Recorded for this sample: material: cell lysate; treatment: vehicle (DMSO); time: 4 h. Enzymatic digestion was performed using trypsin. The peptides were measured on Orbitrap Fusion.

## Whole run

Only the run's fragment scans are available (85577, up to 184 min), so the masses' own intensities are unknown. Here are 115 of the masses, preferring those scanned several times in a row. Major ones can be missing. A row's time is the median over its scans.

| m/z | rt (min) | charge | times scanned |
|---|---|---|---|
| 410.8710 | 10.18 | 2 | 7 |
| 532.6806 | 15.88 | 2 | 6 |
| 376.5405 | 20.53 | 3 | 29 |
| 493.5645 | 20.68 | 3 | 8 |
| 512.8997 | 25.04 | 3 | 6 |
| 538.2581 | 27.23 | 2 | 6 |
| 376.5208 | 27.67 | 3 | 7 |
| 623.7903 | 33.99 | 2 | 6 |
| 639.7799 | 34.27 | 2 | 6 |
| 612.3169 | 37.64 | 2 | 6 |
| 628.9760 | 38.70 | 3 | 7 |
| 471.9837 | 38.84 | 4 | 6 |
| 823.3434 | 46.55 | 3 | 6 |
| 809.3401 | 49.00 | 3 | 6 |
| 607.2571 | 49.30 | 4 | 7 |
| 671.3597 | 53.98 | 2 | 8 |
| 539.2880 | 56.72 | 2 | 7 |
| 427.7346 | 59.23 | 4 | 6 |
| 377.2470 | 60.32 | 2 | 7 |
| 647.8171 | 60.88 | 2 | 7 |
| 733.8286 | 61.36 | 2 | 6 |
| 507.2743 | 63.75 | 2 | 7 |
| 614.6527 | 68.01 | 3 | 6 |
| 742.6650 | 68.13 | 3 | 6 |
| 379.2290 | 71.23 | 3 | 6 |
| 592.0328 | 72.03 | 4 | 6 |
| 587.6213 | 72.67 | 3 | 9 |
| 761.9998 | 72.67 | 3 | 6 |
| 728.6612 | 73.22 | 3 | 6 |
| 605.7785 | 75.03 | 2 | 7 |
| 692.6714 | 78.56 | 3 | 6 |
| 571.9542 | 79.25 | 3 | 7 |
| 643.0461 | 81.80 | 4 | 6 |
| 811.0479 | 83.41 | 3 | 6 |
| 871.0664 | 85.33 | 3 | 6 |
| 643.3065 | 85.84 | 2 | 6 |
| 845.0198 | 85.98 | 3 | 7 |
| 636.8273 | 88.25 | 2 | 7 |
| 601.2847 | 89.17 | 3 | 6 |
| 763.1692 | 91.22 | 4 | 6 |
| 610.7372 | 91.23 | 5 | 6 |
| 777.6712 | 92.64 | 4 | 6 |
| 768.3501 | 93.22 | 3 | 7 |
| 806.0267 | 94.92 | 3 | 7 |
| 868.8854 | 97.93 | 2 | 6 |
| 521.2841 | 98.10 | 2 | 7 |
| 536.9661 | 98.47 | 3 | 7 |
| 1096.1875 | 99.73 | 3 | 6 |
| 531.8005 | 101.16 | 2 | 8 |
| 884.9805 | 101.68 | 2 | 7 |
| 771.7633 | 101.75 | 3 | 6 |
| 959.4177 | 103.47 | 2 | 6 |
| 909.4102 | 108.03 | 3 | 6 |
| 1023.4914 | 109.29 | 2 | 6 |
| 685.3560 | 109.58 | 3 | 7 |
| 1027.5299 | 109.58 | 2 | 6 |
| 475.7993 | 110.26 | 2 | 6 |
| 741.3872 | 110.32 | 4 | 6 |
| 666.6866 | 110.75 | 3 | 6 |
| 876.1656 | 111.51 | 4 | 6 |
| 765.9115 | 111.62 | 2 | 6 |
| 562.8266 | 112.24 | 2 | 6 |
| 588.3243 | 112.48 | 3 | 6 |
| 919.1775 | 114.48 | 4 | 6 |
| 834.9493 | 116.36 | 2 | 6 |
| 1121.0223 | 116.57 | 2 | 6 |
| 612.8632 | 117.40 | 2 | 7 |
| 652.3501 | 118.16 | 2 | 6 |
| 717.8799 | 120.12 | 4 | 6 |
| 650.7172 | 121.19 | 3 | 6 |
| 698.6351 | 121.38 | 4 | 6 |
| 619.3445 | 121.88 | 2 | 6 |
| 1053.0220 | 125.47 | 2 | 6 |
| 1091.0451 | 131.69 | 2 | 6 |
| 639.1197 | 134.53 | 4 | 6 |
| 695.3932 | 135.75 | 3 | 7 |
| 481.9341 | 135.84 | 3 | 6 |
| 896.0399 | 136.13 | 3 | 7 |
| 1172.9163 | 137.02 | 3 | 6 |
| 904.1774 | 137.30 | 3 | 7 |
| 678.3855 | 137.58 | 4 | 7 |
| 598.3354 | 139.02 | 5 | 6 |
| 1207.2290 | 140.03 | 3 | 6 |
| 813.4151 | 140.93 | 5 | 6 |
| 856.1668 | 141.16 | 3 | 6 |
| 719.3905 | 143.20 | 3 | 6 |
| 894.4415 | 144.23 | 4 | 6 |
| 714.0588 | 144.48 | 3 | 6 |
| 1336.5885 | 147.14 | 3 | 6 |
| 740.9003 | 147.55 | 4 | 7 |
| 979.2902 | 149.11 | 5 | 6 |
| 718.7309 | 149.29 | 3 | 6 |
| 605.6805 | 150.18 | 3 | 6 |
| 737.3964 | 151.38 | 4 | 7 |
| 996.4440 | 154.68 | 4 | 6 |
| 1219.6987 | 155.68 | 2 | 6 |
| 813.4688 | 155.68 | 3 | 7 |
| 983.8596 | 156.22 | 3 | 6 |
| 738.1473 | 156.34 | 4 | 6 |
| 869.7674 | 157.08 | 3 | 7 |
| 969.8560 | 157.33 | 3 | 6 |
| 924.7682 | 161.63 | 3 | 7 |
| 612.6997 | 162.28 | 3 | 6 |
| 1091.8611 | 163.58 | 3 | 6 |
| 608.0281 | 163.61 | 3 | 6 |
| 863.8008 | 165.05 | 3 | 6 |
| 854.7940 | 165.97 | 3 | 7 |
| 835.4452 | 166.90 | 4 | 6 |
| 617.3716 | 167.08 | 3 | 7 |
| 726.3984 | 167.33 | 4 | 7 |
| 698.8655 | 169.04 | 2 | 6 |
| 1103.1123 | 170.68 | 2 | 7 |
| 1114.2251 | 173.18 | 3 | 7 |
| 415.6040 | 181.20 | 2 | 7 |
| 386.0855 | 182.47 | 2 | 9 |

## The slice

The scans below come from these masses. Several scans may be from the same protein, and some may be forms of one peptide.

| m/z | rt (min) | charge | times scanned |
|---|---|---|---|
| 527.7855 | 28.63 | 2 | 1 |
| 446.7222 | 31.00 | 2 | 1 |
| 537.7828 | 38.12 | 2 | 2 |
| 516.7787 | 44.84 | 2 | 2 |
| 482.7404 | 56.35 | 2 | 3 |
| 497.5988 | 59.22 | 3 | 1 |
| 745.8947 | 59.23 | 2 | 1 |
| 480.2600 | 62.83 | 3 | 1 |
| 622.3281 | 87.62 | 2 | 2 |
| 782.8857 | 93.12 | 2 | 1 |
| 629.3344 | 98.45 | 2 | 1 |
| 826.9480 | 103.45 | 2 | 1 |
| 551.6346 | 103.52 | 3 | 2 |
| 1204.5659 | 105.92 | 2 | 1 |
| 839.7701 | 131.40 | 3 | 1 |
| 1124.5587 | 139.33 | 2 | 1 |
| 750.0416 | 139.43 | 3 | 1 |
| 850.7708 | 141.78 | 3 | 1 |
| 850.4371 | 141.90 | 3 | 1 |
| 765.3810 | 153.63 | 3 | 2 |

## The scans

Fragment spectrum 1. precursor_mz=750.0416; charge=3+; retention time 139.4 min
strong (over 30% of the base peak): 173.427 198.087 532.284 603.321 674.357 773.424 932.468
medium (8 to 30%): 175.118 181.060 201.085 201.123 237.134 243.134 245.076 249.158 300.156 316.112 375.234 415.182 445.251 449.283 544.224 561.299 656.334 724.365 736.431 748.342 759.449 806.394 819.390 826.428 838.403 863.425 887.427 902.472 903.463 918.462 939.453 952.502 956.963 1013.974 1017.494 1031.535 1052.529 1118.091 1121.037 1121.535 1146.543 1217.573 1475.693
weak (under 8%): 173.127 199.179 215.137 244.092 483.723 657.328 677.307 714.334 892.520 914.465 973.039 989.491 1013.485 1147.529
Explained peaks: 175.118 y1 +R, 445.251 y4 +QAA, 532.284 y5 +S, 603.321 y6 +A, 674.357 y7 +A, 773.424 y8 +V, 902.472 y9 +E, 1017.494 y10 +D, 1146.543 y11 +E, 1217.573 y12 +A, 677.307 b6, 748.342 b7 +A, 819.390 b8 +A, 932.468 b9 +I, 1031.535 b10 +V, 1475.693 b14, 657.328 y7-NH3, 914.465 b9-H2O, 249.158 a2, 201.085 internal AE, 245.076 internal ED, 300.156 internal DIA, 316.112 internal AED, 415.182 internal DDIA
Proposed sequence: LYGDDIAAIVAEDEVAASQAAR
Match confidence: 99%

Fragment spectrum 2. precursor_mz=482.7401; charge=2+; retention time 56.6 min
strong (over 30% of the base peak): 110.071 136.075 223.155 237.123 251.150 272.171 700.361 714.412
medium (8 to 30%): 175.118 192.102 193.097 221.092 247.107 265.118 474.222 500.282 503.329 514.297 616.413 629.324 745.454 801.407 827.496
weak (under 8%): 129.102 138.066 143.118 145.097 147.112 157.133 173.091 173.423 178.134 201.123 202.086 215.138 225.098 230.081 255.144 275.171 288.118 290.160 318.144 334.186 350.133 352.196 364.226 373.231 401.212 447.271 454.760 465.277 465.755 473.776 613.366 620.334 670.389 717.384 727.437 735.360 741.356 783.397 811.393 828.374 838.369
Explained peaks: 175.118 y1 +R, 272.171 y2 +P, 401.212 y3 +E, 514.297 y4 +L, 629.324 y5 +D, 700.361 y6 +A, 801.407 y7 +T, 265.118 b2 +YT, 255.144 y2-NH3, 783.397 y7-H2O, 247.107 b2-H2O, 318.144 b3-H2O, 237.123 a2, 474.222 precursor-NH3²⁺, 288.118 internal TAD, 136.075 imm(Y)
Proposed sequence: YTADLEPR
Match confidence: 99%
Likely interfering peptide: HITIPVER, charge 2, m/z 482.78; its peaks: 251.150 b2, 352.196 b3, 500.282 y4, 613.366 y5, 714.412 y6, 827.496 y7

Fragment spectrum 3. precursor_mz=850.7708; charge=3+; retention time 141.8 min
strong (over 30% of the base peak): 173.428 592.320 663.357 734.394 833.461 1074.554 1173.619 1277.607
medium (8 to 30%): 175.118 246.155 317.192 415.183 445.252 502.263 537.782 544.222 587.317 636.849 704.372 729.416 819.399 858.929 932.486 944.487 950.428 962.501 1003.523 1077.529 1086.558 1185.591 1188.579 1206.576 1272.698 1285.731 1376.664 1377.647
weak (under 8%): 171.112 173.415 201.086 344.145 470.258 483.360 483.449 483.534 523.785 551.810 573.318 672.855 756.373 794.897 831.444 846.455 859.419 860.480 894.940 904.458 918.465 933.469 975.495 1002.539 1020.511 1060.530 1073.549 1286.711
Explained peaks: 175.118 y1 +R, 246.155 y2 +A, 317.192 y3 +A, 445.252 y4 +Q, 592.320 y5 +F, 663.357 y6 +A, 734.394 y7 +A, 833.461 y8 +V, 962.501 y9 +E, 1077.529 y10 +D, 1206.576 y11 +E, 1277.607 y12 +A, 1376.664 y13 +V, 704.372 b6, 819.399 b7 +D, 932.486 b8 +I, 1003.523 b9 +A, 502.263 b9²⁺, 1074.554 b10 +A, 537.782 b10²⁺, 1173.619 b11 +V, 587.317 b11²⁺, 1272.698 b12 +V, 636.849 b12²⁺, 858.929 b16²⁺, 944.487 y9-H2O, 1188.579 y11-H2O, 171.112 internal AV, 201.086 internal AE, 344.145 internal DDI, 415.183 internal DDIA
Proposed sequence: VRLYGDDIAAVVAEDEVAAFQAAR selected as M+1
Match confidence: 99%

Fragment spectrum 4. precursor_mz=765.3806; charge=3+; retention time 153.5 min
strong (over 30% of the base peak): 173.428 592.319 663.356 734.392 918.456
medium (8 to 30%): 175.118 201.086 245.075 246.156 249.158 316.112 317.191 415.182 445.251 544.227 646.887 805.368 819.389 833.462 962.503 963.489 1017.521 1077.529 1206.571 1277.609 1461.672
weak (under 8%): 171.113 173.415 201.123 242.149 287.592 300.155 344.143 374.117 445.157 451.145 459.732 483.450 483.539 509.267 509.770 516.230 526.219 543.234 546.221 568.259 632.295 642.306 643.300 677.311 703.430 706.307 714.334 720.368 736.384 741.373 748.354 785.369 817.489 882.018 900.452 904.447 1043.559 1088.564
Explained peaks: 175.118 y1 +R, 246.156 y2 +A, 317.191 y3 +A, 445.251 y4 +Q, 592.319 y5 +F, 663.356 y6 +A, 734.392 y7 +A, 833.462 y8 +V, 962.503 y9 +E, 1077.529 y10 +D, 1206.571 y11 +E, 1277.609 y12 +A, 677.311 b6, 748.354 b7 +A, 819.389 b8 +A, 918.456 b9 +V, 1017.521 b10 +V, 1088.564 b11 +A, 1461.672 b14 +EDE, 546.221 b5-H2O, 900.452 b9-H2O, 249.158 a2, 171.113 internal AV, 201.086 internal AE, 242.149 internal AAV, 245.075 internal ED, 300.155 internal DIA, 316.112 internal AED, 344.143 internal DDI, 374.117 internal EDE, 415.182 internal DDIA, 445.157 internal AEDE, 451.145 internal YGDD
Proposed sequence: LYGDDIAAVVAEDEVAAFQAAR
Match confidence: 99%

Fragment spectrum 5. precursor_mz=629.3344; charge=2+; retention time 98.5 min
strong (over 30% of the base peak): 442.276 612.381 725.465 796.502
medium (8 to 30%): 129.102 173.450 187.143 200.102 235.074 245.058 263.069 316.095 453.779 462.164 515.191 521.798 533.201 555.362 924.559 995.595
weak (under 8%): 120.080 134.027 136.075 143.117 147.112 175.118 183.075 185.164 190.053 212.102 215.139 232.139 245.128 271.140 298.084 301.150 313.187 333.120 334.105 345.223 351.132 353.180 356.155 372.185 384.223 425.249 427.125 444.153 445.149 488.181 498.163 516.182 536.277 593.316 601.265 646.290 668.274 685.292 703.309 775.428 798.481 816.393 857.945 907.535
Explained peaks: 175.118 y1 +R, 232.139 y2 +G, 345.223 y3 +I, 442.276 y4 +P, 555.362 y5 +I, 612.381 y6 +G, 725.465 y7 +L, 796.502 y8 +A, 924.559 y9 +Q, 995.595 y10 +A, 263.069 b2 +C[+58.0055]T, 334.105 b3 +A, 462.164 b4 +Q, 533.201 b5 +A, 646.290 b6 +L, 703.309 b7 +G, 816.393 b8 +I, 425.249 y4-NH3, 907.535 y9-NH3, 245.058 b2-H2O, 316.095 b3-H2O, 444.153 b4-H2O, 515.191 b5-H2O, 685.292 b7-H2O, 134.027 a1, 235.074 a2, 200.102 internal AQ, 271.140 internal AQA, 301.150 internal TAQ, 313.187 internal QAL, 372.185 internal TAQA, 384.223 internal AQAL
Proposed sequence: C[+58.0055]TAQALGIPIGR
Match confidence: 90%

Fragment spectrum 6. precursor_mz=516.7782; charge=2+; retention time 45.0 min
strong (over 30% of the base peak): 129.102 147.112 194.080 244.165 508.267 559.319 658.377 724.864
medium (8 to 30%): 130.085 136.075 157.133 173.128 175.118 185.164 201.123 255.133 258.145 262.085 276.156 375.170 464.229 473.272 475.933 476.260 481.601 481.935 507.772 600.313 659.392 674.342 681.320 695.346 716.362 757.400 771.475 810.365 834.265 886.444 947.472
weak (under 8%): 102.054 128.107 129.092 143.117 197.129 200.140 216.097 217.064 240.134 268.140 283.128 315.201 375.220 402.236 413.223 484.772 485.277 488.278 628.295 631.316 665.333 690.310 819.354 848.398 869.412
Explained peaks: 147.112 y1 +K, 559.319 y5, 771.475 y7 +IV, 262.085 b2 +M[+15.9949]N, 375.170 b3 +I, 886.444 b8, 129.102 y1-H2O, 130.085 y1-NH3, 869.412 b8-NH3, 507.772 precursor-H2O²⁺, 508.267 precursor-NH3²⁺
Proposed sequence: M[+15.9949]NIVGQQVK
Match confidence: 50%

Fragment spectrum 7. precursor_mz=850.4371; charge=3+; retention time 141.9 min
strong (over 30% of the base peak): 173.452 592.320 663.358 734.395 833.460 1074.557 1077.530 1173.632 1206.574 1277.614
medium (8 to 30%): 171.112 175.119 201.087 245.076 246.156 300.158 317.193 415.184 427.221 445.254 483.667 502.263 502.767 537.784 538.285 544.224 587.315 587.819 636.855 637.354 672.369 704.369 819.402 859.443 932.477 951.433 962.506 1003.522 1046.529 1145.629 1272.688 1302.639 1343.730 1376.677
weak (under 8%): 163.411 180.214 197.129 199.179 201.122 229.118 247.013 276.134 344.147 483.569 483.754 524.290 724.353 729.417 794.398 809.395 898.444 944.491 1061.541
Against scan 4, the neutral mass is about 255.17 Da heavier. The peaks in common include that scan's y5, y6, y7, y8, y9, y10, y11 and y12. Moved by the same mass: scan 4's b6 to 932.477 (b8 here), b7 to 1003.522 (b9 here), b8 to 1074.557 (b10 here), b9 to 1173.632 (b11 here), b10 to 1272.688 (b12 here).
Explained peaks: 175.119 y1 +R, 246.156 y2 +A, 317.193 y3 +A, 445.254 y4 +Q, 592.320 y5 +F, 663.358 y6 +A, 734.395 y7 +A, 833.460 y8 +V, 962.506 y9 +E, 1077.530 y10 +D, 1206.574 y11 +E, 1277.614 y12 +A, 1376.677 y13 +V, 704.369 b6, 819.402 b7 +D, 932.477 b8 +I, 1003.522 b9 +A, 502.263 b9²⁺, 1074.557 b10 +A, 537.784 b10²⁺, 1173.632 b11 +V, 587.315 b11²⁺, 1272.688 b12 +V, 636.855 b12²⁺, 1343.730 b13 +A, 672.369 b13²⁺, 794.398 b15²⁺ +ED, 944.491 y9-H2O, 1145.629 a11, 171.112 internal AV, 201.087 internal AE, 201.122 internal DI-CO, 229.118 internal DI, 245.076 internal ED, 276.134 internal FQ, 300.158 internal DIA, 344.147 internal DDI, 415.184 internal DDIA, 538.285 b10²⁺+i, 587.819 b11²⁺+i, 637.354 b12²⁺+i
Proposed sequence: VRLYGDDIAAVVAEDEVAAFQAAR
Match confidence: 99%

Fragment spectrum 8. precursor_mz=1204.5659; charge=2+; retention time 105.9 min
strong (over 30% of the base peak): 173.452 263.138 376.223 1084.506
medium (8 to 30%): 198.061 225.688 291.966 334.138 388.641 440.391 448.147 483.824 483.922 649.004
Explained peaks: 1084.506 y10, 263.138 b2 +VY, 376.223 b3 +I
Proposed sequence: VYIVSTQDTDTTPFDTGAYASR
Match confidence: 60%

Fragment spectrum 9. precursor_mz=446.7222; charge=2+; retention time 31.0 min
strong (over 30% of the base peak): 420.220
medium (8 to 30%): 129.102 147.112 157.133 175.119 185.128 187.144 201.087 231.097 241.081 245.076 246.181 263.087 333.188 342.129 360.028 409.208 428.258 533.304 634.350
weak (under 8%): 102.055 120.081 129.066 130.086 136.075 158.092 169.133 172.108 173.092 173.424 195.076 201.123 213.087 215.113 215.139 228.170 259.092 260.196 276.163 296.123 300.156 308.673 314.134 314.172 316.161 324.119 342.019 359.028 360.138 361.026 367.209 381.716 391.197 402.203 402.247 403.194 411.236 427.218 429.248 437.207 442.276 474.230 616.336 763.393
Explained peaks: 175.119 y1 +R, 276.163 y2 +T, 333.188 y3 +G, 420.220 y4 +S, 533.304 y5 +I, 634.350 y6 +T, 763.393 y7 +E, 259.092 b2 +EE, 360.138 b3 +T, 158.092 y1-NH3, 316.161 y3-NH3, 403.194 y4-NH3, 616.336 y6-H2O, 308.673 y6-H2O²⁺, 241.081 b2-H2O, 342.129 b3-H2O, 102.055 a1, 231.097 a2, 187.144 internal TI-CO, 201.123 internal IS, 215.139 internal TI
Proposed sequence: EETISGTR
Match confidence: 99%

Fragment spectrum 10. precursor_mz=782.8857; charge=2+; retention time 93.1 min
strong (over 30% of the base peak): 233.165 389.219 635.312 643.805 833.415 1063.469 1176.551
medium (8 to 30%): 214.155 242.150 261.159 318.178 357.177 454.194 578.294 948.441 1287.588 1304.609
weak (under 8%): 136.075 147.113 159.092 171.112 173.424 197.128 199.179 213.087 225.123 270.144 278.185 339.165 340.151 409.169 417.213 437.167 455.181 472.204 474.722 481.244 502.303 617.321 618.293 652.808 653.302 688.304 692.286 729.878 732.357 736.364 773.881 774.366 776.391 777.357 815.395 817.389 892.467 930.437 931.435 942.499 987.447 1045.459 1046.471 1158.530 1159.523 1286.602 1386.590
Explained peaks: 147.113 y1 +K, 318.178 y3 +GN, 481.244 y4 +Y, 578.294 y5 +P, 635.312 y6 +G, 736.364 y7 +T, 833.415 y8 +P, 417.213 y8²⁺, 948.441 y9 +D, 474.722 y9²⁺, 1063.469 y10 +D, 1176.551 y11 +L, 652.808 y12²⁺ +Q, 261.159 b2 +FI, 389.219 b3 +Q, 502.303 b4 +L, 732.357 b6 +DD, 1304.609 b12, 618.293 y6-NH3, 815.395 y8-H2O, 930.437 y9-H2O, 1045.459 y10-H2O, 1158.530 y11-H2O, 1159.523 y11-NH3, 643.805 y12-H2O²⁺, 1286.602 b12-H2O, 1287.588 b12-NH3, 233.165 a2, 773.881 precursor-H2O²⁺, 774.366 precursor-NH3²⁺, 213.087 internal DP, 214.155 internal IQ-CO, 242.150 internal IQ, 357.177 internal QLD, 472.204 internal QLDD, 136.075 imm(Y), 931.435 y9-H2O+i
Proposed sequence: FIQLDDPTGPYGNK
Match confidence: 99%

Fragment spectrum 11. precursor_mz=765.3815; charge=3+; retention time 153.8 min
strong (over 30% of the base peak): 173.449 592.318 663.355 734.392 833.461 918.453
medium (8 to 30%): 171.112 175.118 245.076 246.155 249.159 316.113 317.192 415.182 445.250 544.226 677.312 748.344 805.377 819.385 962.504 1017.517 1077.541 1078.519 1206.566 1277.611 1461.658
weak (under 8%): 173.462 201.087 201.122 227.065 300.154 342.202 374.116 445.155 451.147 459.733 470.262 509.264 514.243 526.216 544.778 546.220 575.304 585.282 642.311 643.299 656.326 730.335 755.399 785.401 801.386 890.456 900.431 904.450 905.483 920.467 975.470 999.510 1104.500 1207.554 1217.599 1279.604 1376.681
Same precursor as scan 4 and at about the same time. The peaks in common include that scan's y4, y5, y6, y7, y8, y9, y11 and y12.
Explained peaks: 175.118 y1 +R, 246.155 y2 +A, 317.192 y3 +A, 445.250 y4 +Q, 592.318 y5 +F, 663.355 y6 +A, 734.392 y7 +A, 833.461 y8 +V, 962.504 y9 +E, 1206.566 y11 +ED, 1277.611 y12 +A, 1376.681 y13 +V, 677.312 b6, 748.344 b7 +A, 819.385 b8 +A, 918.453 b9 +V, 1017.517 b10 +V, 1217.599 b12 +AE, 1461.658 b14 +DE, 546.220 b5-H2O, 730.335 b7-H2O, 999.510 b10-H2O, 249.159 a2, 890.456 a9, 171.112 internal AV, 201.087 internal AE, 227.065 internal ED-H2O, 245.076 internal ED, 300.154 internal DIA, 316.113 internal AED, 374.116 internal EDE, 415.182 internal DDIA, 445.155 internal AEDE, 451.147 internal YGDD
Proposed sequence: LYGDDIAAVVAEDEVAAFQAAR
Match confidence: 99%

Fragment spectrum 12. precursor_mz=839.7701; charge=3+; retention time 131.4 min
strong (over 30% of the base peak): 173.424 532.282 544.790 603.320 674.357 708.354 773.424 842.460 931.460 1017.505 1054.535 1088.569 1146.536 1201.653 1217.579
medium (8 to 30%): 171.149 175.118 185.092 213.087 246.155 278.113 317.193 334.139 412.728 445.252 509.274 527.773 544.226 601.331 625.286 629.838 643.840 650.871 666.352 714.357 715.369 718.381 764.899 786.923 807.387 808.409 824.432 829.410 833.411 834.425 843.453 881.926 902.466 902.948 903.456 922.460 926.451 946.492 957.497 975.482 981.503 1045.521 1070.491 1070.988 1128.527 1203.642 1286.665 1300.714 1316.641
Compared with scan 1, the neutral mass is about 269.19 Da heavier. Recurring here: scan 1's y5, y6, y7, y8, y9, y10, y11 and y12. Shifted by that mass: scan 1's b6 to 946.492 (b8 here), b8 to 1088.569 (b10 here), b9 to 1201.653 (b11 here), b10 to 1300.714 (b12 here).
Explained peaks: 175.118 y1 +R, 246.155 y2 +A, 317.193 y3 +A, 445.252 y4 +Q, 532.282 y5 +S, 603.320 y6 +A, 674.357 y7 +A, 773.424 y8 +V, 902.466 y9 +E, 1017.505 y10 +D, 1146.536 y11 +E, 1217.579 y12 +A, 1316.641 y13 +V, 715.369 y14²⁺ +I, 718.381 b6, 833.411 b7 +D, 946.492 b8 +I, 509.274 b9²⁺ +A, 1088.569 b10 +A, 544.790 b10²⁺, 1201.653 b11 +I, 601.331 b11²⁺, 1300.714 b12 +V, 650.871 b12²⁺, 808.409 b15²⁺ +AED, 922.460 b17²⁺ +EV, 1128.527 y11-H2O, 834.425 y17-NH3²⁺
Proposed sequence: IRLYGDDIAAIVAEDEVAASQAAR
Match confidence: 99%

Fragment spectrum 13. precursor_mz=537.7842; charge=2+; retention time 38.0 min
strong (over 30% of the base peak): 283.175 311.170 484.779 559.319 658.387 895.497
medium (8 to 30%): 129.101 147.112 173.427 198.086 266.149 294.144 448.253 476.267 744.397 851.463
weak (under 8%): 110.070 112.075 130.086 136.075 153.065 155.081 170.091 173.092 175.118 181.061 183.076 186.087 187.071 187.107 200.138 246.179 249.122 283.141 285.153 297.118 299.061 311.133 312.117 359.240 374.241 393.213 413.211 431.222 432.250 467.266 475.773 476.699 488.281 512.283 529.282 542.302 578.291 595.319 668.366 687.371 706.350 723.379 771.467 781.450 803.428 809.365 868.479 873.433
Explained peaks: 147.112 y1 +K, 246.179 y2 +V, 374.241 y3 +Q, 559.319 y5 +GQ, 658.387 y6 +V, 771.467 y7 +I, 129.101 y1-H2O, 130.086 y1-NH3, 868.479 y8-NH3, 285.153 internal VGQ, 413.211 internal VGQQ
Proposed sequence: [+42.0106]-M[+15.9949]NIVGQQVK
Match confidence: 90%
Likely interfering peptide: EAEGQAEAIR, charge 2, m/z 537.26; its peaks: 175.118 y1, 359.240 y3, 488.281 y4, 687.371 y6, 744.397 y7, 873.433 y8

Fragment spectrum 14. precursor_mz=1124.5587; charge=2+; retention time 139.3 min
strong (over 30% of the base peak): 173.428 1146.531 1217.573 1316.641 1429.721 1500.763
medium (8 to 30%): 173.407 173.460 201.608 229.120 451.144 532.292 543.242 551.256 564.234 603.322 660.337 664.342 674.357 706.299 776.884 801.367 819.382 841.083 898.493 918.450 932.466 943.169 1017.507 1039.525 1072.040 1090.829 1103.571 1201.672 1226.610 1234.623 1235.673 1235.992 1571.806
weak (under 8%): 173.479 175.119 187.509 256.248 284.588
The same neutral mass as scan 1, at another charge and at about the same time. Recurring here: scan 1's b9, y1, y5, y6, y7, y10, y11 and y12.
Explained peaks: 175.119 y1 +R, 532.292 y5, 603.322 y6 +A, 674.357 y7 +A, 1017.507 y10 +DEV, 1146.531 y11 +E, 1217.573 y12 +A, 1316.641 y13 +V, 1429.721 y14 +I, 1500.763 y15 +A, 1571.806 y16 +A, 564.234 b5, 819.382 b8 +IAA, 932.466 b9 +I, 801.367 b8-H2O, 229.120 internal DI, 451.144 internal YGDD
Proposed sequence: LYGDDIAAIVAEDEVAASQAAR
Match confidence: 99%

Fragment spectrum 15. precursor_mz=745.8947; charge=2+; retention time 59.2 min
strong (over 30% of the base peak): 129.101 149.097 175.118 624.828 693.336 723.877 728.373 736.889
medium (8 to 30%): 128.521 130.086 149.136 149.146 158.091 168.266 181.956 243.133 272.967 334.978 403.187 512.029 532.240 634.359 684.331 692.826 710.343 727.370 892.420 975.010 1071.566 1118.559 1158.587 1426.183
Explained peaks: 175.118 y1 +R, 624.828 y11²⁺, 243.133 b2 +LE, 1071.566 b9, 1158.587 b10 +S, 158.091 y1-NH3, 403.187 y4-NH3, 736.889 precursor-H2O²⁺
Proposed sequence: LEISREETISGTR
Match confidence: 99%

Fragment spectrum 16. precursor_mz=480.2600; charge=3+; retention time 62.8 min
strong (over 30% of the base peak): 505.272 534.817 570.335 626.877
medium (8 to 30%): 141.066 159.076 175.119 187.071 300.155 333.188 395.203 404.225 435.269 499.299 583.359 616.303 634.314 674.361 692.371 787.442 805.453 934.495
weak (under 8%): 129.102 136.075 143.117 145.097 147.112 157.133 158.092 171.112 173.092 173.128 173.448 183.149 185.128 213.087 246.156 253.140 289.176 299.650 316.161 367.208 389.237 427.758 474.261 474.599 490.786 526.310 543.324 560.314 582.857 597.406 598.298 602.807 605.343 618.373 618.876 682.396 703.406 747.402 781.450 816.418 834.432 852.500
Explained peaks: 175.119 y1 +R, 246.156 y2 +A, 333.188 y3 +S, 404.225 y4 +A, 505.272 y5 +T, 253.140 y5²⁺, 634.314 y6 +E, 747.402 y7 +L, 834.432 y8 +S, 474.261 y9²⁺ +I, 159.076 b2 +TG, 395.203 b4 +VH, 605.343 b6 +PI, 692.371 b7 +S, 805.453 b8 +L, 934.495 b9 +E, 158.092 y1-NH3, 316.161 y3-NH3, 616.303 y6-H2O, 816.418 y8-H2O, 141.066 b2-H2O, 674.361 b7-H2O, 787.442 b8-H2O, 367.208 a4
Proposed sequence: TGVHPISLETASAR
Match confidence: 99%

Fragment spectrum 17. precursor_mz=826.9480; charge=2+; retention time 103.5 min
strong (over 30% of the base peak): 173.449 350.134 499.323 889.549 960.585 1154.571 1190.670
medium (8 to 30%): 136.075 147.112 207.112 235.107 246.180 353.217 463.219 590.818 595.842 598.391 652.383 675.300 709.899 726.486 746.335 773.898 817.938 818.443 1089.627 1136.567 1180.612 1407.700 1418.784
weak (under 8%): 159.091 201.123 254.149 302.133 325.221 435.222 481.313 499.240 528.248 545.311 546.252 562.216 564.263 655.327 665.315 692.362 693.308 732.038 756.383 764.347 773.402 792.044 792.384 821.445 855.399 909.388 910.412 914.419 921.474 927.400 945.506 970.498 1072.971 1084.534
Explained peaks: 147.112 y1 +K, 246.180 y2 +V, 499.323 y5 +PGV, 598.391 y6 +V, 726.486 y7 +K, 889.549 y8 +Y, 960.585 y9 +A, 1089.627 y10 +E, 545.311 y10²⁺, 1190.670 y11 +T, 595.842 y11²⁺, 652.383 y12²⁺ +L, 1418.784 y13 +D, 709.899 y13²⁺, 235.107 b2 +SF, 350.134 b3 +D, 463.219 b4 +L, 564.263 b5 +T, 693.308 b6 +E, 764.347 b7 +A, 927.400 b8 +Y, 528.248 b9²⁺ +K, 1154.571 b10 +V, 1407.700 b13 +PGV, 546.252 b5-H2O, 675.300 b6-H2O, 746.335 b7-H2O, 909.388 b8-H2O, 1136.567 b10-H2O, 207.112 a2, 435.222 a4, 665.315 a6, 817.938 precursor-H2O²⁺, 254.149 internal VPG, 302.133 internal TEA, 325.221 internal KVP, 353.217 internal VPGV, 136.075 imm(Y), 818.443 precursor-H2O²⁺+i
Proposed sequence: SFDLTEAYKVPGVVK
Match confidence: 99%

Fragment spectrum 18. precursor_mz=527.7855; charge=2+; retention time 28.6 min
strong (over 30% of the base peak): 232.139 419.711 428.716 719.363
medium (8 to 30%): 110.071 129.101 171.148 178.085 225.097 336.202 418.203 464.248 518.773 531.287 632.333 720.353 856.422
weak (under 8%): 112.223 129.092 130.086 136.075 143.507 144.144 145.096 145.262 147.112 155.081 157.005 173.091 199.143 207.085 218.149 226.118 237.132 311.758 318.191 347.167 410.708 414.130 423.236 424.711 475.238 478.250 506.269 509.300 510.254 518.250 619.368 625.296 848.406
Explained peaks: 232.139 y2 +GR, 347.167 y3 +N[+0.9840], 418.203 y4 +A, 531.287 y5 +I, 632.333 y6 +T, 719.363 y7 +S, 856.422 y8 +H, 428.716 y8²⁺, 478.250 y9²⁺ +V, 199.143 b2 +VV, 336.202 b3 +H, 423.236 b4 +S, 419.711 y8-H2O²⁺, 318.191 b3-H2O, 506.269 b5-H2O, 171.148 a2, 207.085 internal HS-H2O, 225.097 internal HS, 237.132 internal VH, 110.071 imm(H)
Proposed sequence: VVHSTIAN[+0.9840]GR
Match confidence: 99%

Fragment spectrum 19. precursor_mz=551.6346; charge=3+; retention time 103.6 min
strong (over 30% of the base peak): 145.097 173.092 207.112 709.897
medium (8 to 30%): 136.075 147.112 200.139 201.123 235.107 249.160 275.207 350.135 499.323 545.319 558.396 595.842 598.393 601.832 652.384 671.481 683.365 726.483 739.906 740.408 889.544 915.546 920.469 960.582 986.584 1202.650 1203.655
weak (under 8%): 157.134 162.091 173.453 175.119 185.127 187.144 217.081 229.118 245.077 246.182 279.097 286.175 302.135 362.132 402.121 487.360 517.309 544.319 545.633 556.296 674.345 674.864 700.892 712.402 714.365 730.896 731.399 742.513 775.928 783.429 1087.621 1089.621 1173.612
Same neutral mass as scan 17, in a different charge state and at about the same time. The peaks in common include that scan's y7, y8, y9, y10, y10²⁺, y11²⁺, y12²⁺ and y13²⁺.
Explained peaks: 147.112 y1 +K, 246.182 y2 +V, 499.323 y5 +PGV, 598.393 y6 +V, 726.483 y7 +K, 889.544 y8 +Y, 960.582 y9 +A, 1089.621 y10 +E, 545.319 y10²⁺, 595.842 y11²⁺ +T, 652.384 y12²⁺ +L, 709.897 y13²⁺ +D, 783.429 y14²⁺ +F, 235.107 b2 +SF, 350.135 b3 +D, 700.892 y13-H2O²⁺, 207.112 a2, 545.633 precursor-H2O³⁺, 201.123 internal DL-CO, 229.118 internal DL, 302.135 internal TEA, 136.075 imm(Y)
Proposed sequence: SFDLTEAYKVPGVVK
Match confidence: 99%

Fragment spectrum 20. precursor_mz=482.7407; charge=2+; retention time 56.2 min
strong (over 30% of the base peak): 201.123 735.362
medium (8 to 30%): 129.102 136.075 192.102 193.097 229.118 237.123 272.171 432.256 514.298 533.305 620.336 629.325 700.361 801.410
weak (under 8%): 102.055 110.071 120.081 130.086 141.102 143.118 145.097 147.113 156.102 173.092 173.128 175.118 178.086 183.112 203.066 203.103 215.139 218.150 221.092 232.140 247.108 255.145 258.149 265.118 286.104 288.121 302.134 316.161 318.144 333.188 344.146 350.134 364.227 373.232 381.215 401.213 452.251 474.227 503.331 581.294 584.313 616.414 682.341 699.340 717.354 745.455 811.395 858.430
The same precursor as scan 2 and at about the same time. Recurring here: scan 2's b2, y1, y2, y3, y4, y5, y6 and y7.
Explained peaks: 175.118 y1 +R, 272.171 y2 +P, 401.213 y3 +E, 514.298 y4 +L, 629.325 y5 +D, 700.361 y6 +A, 801.410 y7 +T, 265.118 b2 +YT, 255.145 y2-NH3, 247.108 b2-H2O, 318.144 b3-H2O, 237.123 a2, 474.227 precursor-NH3²⁺, 288.121 internal TAD, 102.055 imm(E), 136.075 imm(Y)
Proposed sequence: YTADLEPR
Match confidence: 99%

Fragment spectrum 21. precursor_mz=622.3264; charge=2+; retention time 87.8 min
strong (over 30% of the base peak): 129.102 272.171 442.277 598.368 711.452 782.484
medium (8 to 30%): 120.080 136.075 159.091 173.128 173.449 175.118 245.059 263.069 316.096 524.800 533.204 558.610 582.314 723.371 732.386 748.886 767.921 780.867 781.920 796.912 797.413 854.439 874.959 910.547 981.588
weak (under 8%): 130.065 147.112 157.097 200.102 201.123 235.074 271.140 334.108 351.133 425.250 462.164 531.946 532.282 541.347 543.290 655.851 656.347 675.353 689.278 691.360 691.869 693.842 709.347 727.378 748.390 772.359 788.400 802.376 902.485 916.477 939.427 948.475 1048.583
Explained peaks: 175.118 y1 +R, 442.277 y4 +PIG, 541.347 y5 +V, 598.368 y6 +G, 711.452 y7 +L, 782.484 y8 +A, 910.547 y9 +Q, 981.588 y10 +A, 263.069 b2 +C[+58.0055]T, 334.108 b3 +A, 462.164 b4 +Q, 533.204 b5 +A, 802.376 b8 +LGV, 425.250 y4-NH3, 245.059 b2-H2O, 316.096 b3-H2O, 235.074 a2, 271.140 internal AQA
Proposed sequence: C[+58.0055]TAQALGVPIGR
Match confidence: 90%

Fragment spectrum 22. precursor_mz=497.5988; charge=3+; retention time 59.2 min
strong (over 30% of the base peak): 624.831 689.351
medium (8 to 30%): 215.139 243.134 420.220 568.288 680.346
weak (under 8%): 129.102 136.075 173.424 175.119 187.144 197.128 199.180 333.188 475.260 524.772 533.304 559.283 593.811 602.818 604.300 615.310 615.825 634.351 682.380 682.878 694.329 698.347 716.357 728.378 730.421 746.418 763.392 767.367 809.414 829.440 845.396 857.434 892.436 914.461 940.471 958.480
The same neutral mass as scan 15, at another charge and at about the same time. Recurring here: that scan's b2, y1 and y11²⁺.
Explained peaks: 175.119 y1 +R, 333.188 y3 +GT, 420.220 y4 +S, 533.304 y5 +I, 634.351 y6 +T, 763.392 y7 +E, 892.436 y8 +E, 524.772 y9²⁺ +R, 568.288 y10²⁺ +S, 624.831 y11²⁺ +I, 689.351 y12²⁺ +E, 243.134 b2 +LE, 857.434 b7, 958.480 b8 +T, 559.283 y10-H2O²⁺, 615.825 y11-H2O²⁺, 680.346 y12-H2O²⁺, 940.471 b8-H2O, 215.139 a2, 829.440 a7
Proposed sequence: LEISREETISGTR
Match confidence: 99%

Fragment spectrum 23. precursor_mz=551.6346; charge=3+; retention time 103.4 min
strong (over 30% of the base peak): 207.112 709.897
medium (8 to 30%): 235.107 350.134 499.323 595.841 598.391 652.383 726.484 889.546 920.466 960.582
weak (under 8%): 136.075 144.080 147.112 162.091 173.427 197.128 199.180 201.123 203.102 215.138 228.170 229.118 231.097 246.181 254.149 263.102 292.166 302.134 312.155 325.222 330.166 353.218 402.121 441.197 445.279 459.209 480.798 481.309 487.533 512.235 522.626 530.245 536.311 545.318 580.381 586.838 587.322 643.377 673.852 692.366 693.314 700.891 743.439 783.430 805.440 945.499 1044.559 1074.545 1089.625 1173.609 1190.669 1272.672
Same precursor as scan 19 and at about the same time. The peaks in common include scan 19's y8, y9, y10, y10²⁺, y11²⁺, y12²⁺, y13²⁺ and y14²⁺.
Explained peaks: 147.112 y1 +K, 246.181 y2 +V, 499.323 y5 +PGV, 598.391 y6 +V, 726.484 y7 +K, 889.546 y8 +Y, 445.279 y8²⁺, 960.582 y9 +A, 480.798 y9²⁺, 1089.625 y10 +E, 545.318 y10²⁺, 1190.669 y11 +T, 595.841 y11²⁺, 652.383 y12²⁺ +L, 709.897 y13²⁺ +D, 783.430 y14²⁺ +F, 522.626 y14³⁺, 235.107 b2 +SF, 350.134 b3 +D, 693.314 b6 +LTE, 228.170 y2-H2O, 536.311 y10-H2O²⁺, 586.838 y11-H2O²⁺, 587.322 y11-NH3²⁺, 643.377 y12-H2O²⁺, 700.891 y13-H2O²⁺, 207.112 a2, 197.128 internal VP, 201.123 internal DL-CO, 203.102 internal TE-CO, 215.138 internal LT, 229.118 internal DL, 231.097 internal TE, 254.149 internal VPG, 263.102 internal FD, 292.166 internal YK, 302.134 internal TEA, 312.155 internal DLT-H2O, 325.222 internal KVP, 330.166 internal DLT, 353.218 internal VPGV, 459.209 internal DLTE, 136.075 imm(Y)
Proposed sequence: SFDLTEAYKVPGVVK
Match confidence: 99%

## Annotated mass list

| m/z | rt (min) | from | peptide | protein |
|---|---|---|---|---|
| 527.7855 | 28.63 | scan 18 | VVHSTIAN[+0.9840]GR | xdhA |
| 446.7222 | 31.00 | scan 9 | EETISGTR | xdhA |
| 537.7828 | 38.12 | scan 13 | [+42.0106]-M[+15.9949]NIVGQQVK | xdhA |
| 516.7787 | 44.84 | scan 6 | M[+15.9949]NIVGQQVK (only a guess) | xdhA, if the peptide is right |
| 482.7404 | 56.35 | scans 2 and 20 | YTADLEPR | xdhA |
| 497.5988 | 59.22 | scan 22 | LEISREETISGTR | xdhA |
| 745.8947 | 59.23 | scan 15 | LEISREETISGTR | xdhA |
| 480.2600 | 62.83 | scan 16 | TGVHPISLETASAR | a variant or close relative of xdhA |
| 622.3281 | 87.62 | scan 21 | C[+58.0055]TAQALGVPIGR | a variant or close relative of xdhA |
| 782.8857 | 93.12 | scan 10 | FIQLDDPTGPYGNK | a variant or close relative of xdhA |
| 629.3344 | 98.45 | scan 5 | C[+58.0055]TAQALGIPIGR | xdhA |
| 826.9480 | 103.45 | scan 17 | SFDLTEAYKVPGVVK | xdhA |
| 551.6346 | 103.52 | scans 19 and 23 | SFDLTEAYKVPGVVK | xdhA |
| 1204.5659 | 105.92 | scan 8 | VYIVSTQDTDTTPFDTGAYASR (uncertain) | a variant or close relative of xdhA, if the peptide is right |
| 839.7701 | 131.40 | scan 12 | IRLYGDDIAAIVAEDEVAASQAAR | a variant or close relative of xdhA |
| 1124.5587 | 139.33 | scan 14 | LYGDDIAAIVAEDEVAASQAAR | a variant or close relative of xdhA |
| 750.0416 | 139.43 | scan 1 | LYGDDIAAIVAEDEVAASQAAR | a variant or close relative of xdhA |
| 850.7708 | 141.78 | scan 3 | VRLYGDDIAAVVAEDEVAAFQAAR selected as M+1 | xdhA |
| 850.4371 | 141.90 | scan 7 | VRLYGDDIAAVVAEDEVAAFQAAR | xdhA |
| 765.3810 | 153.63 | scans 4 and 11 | LYGDDIAAVVAEDEVAAFQAAR | xdhA |

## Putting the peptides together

- Scans 1, 2, 3, 4, 5, 7, 9, 10, 11, 12, 13, 14, 15, 16, 17, 18, 19, 20, 21, 22 and 23: 14 peptides of Xanthine dehydrogenase subunit XdhA (xdhA, A0ABV1D4M5, Enterocloster hominis) or of its close relatives. Scans 6 and 8 may belong here too.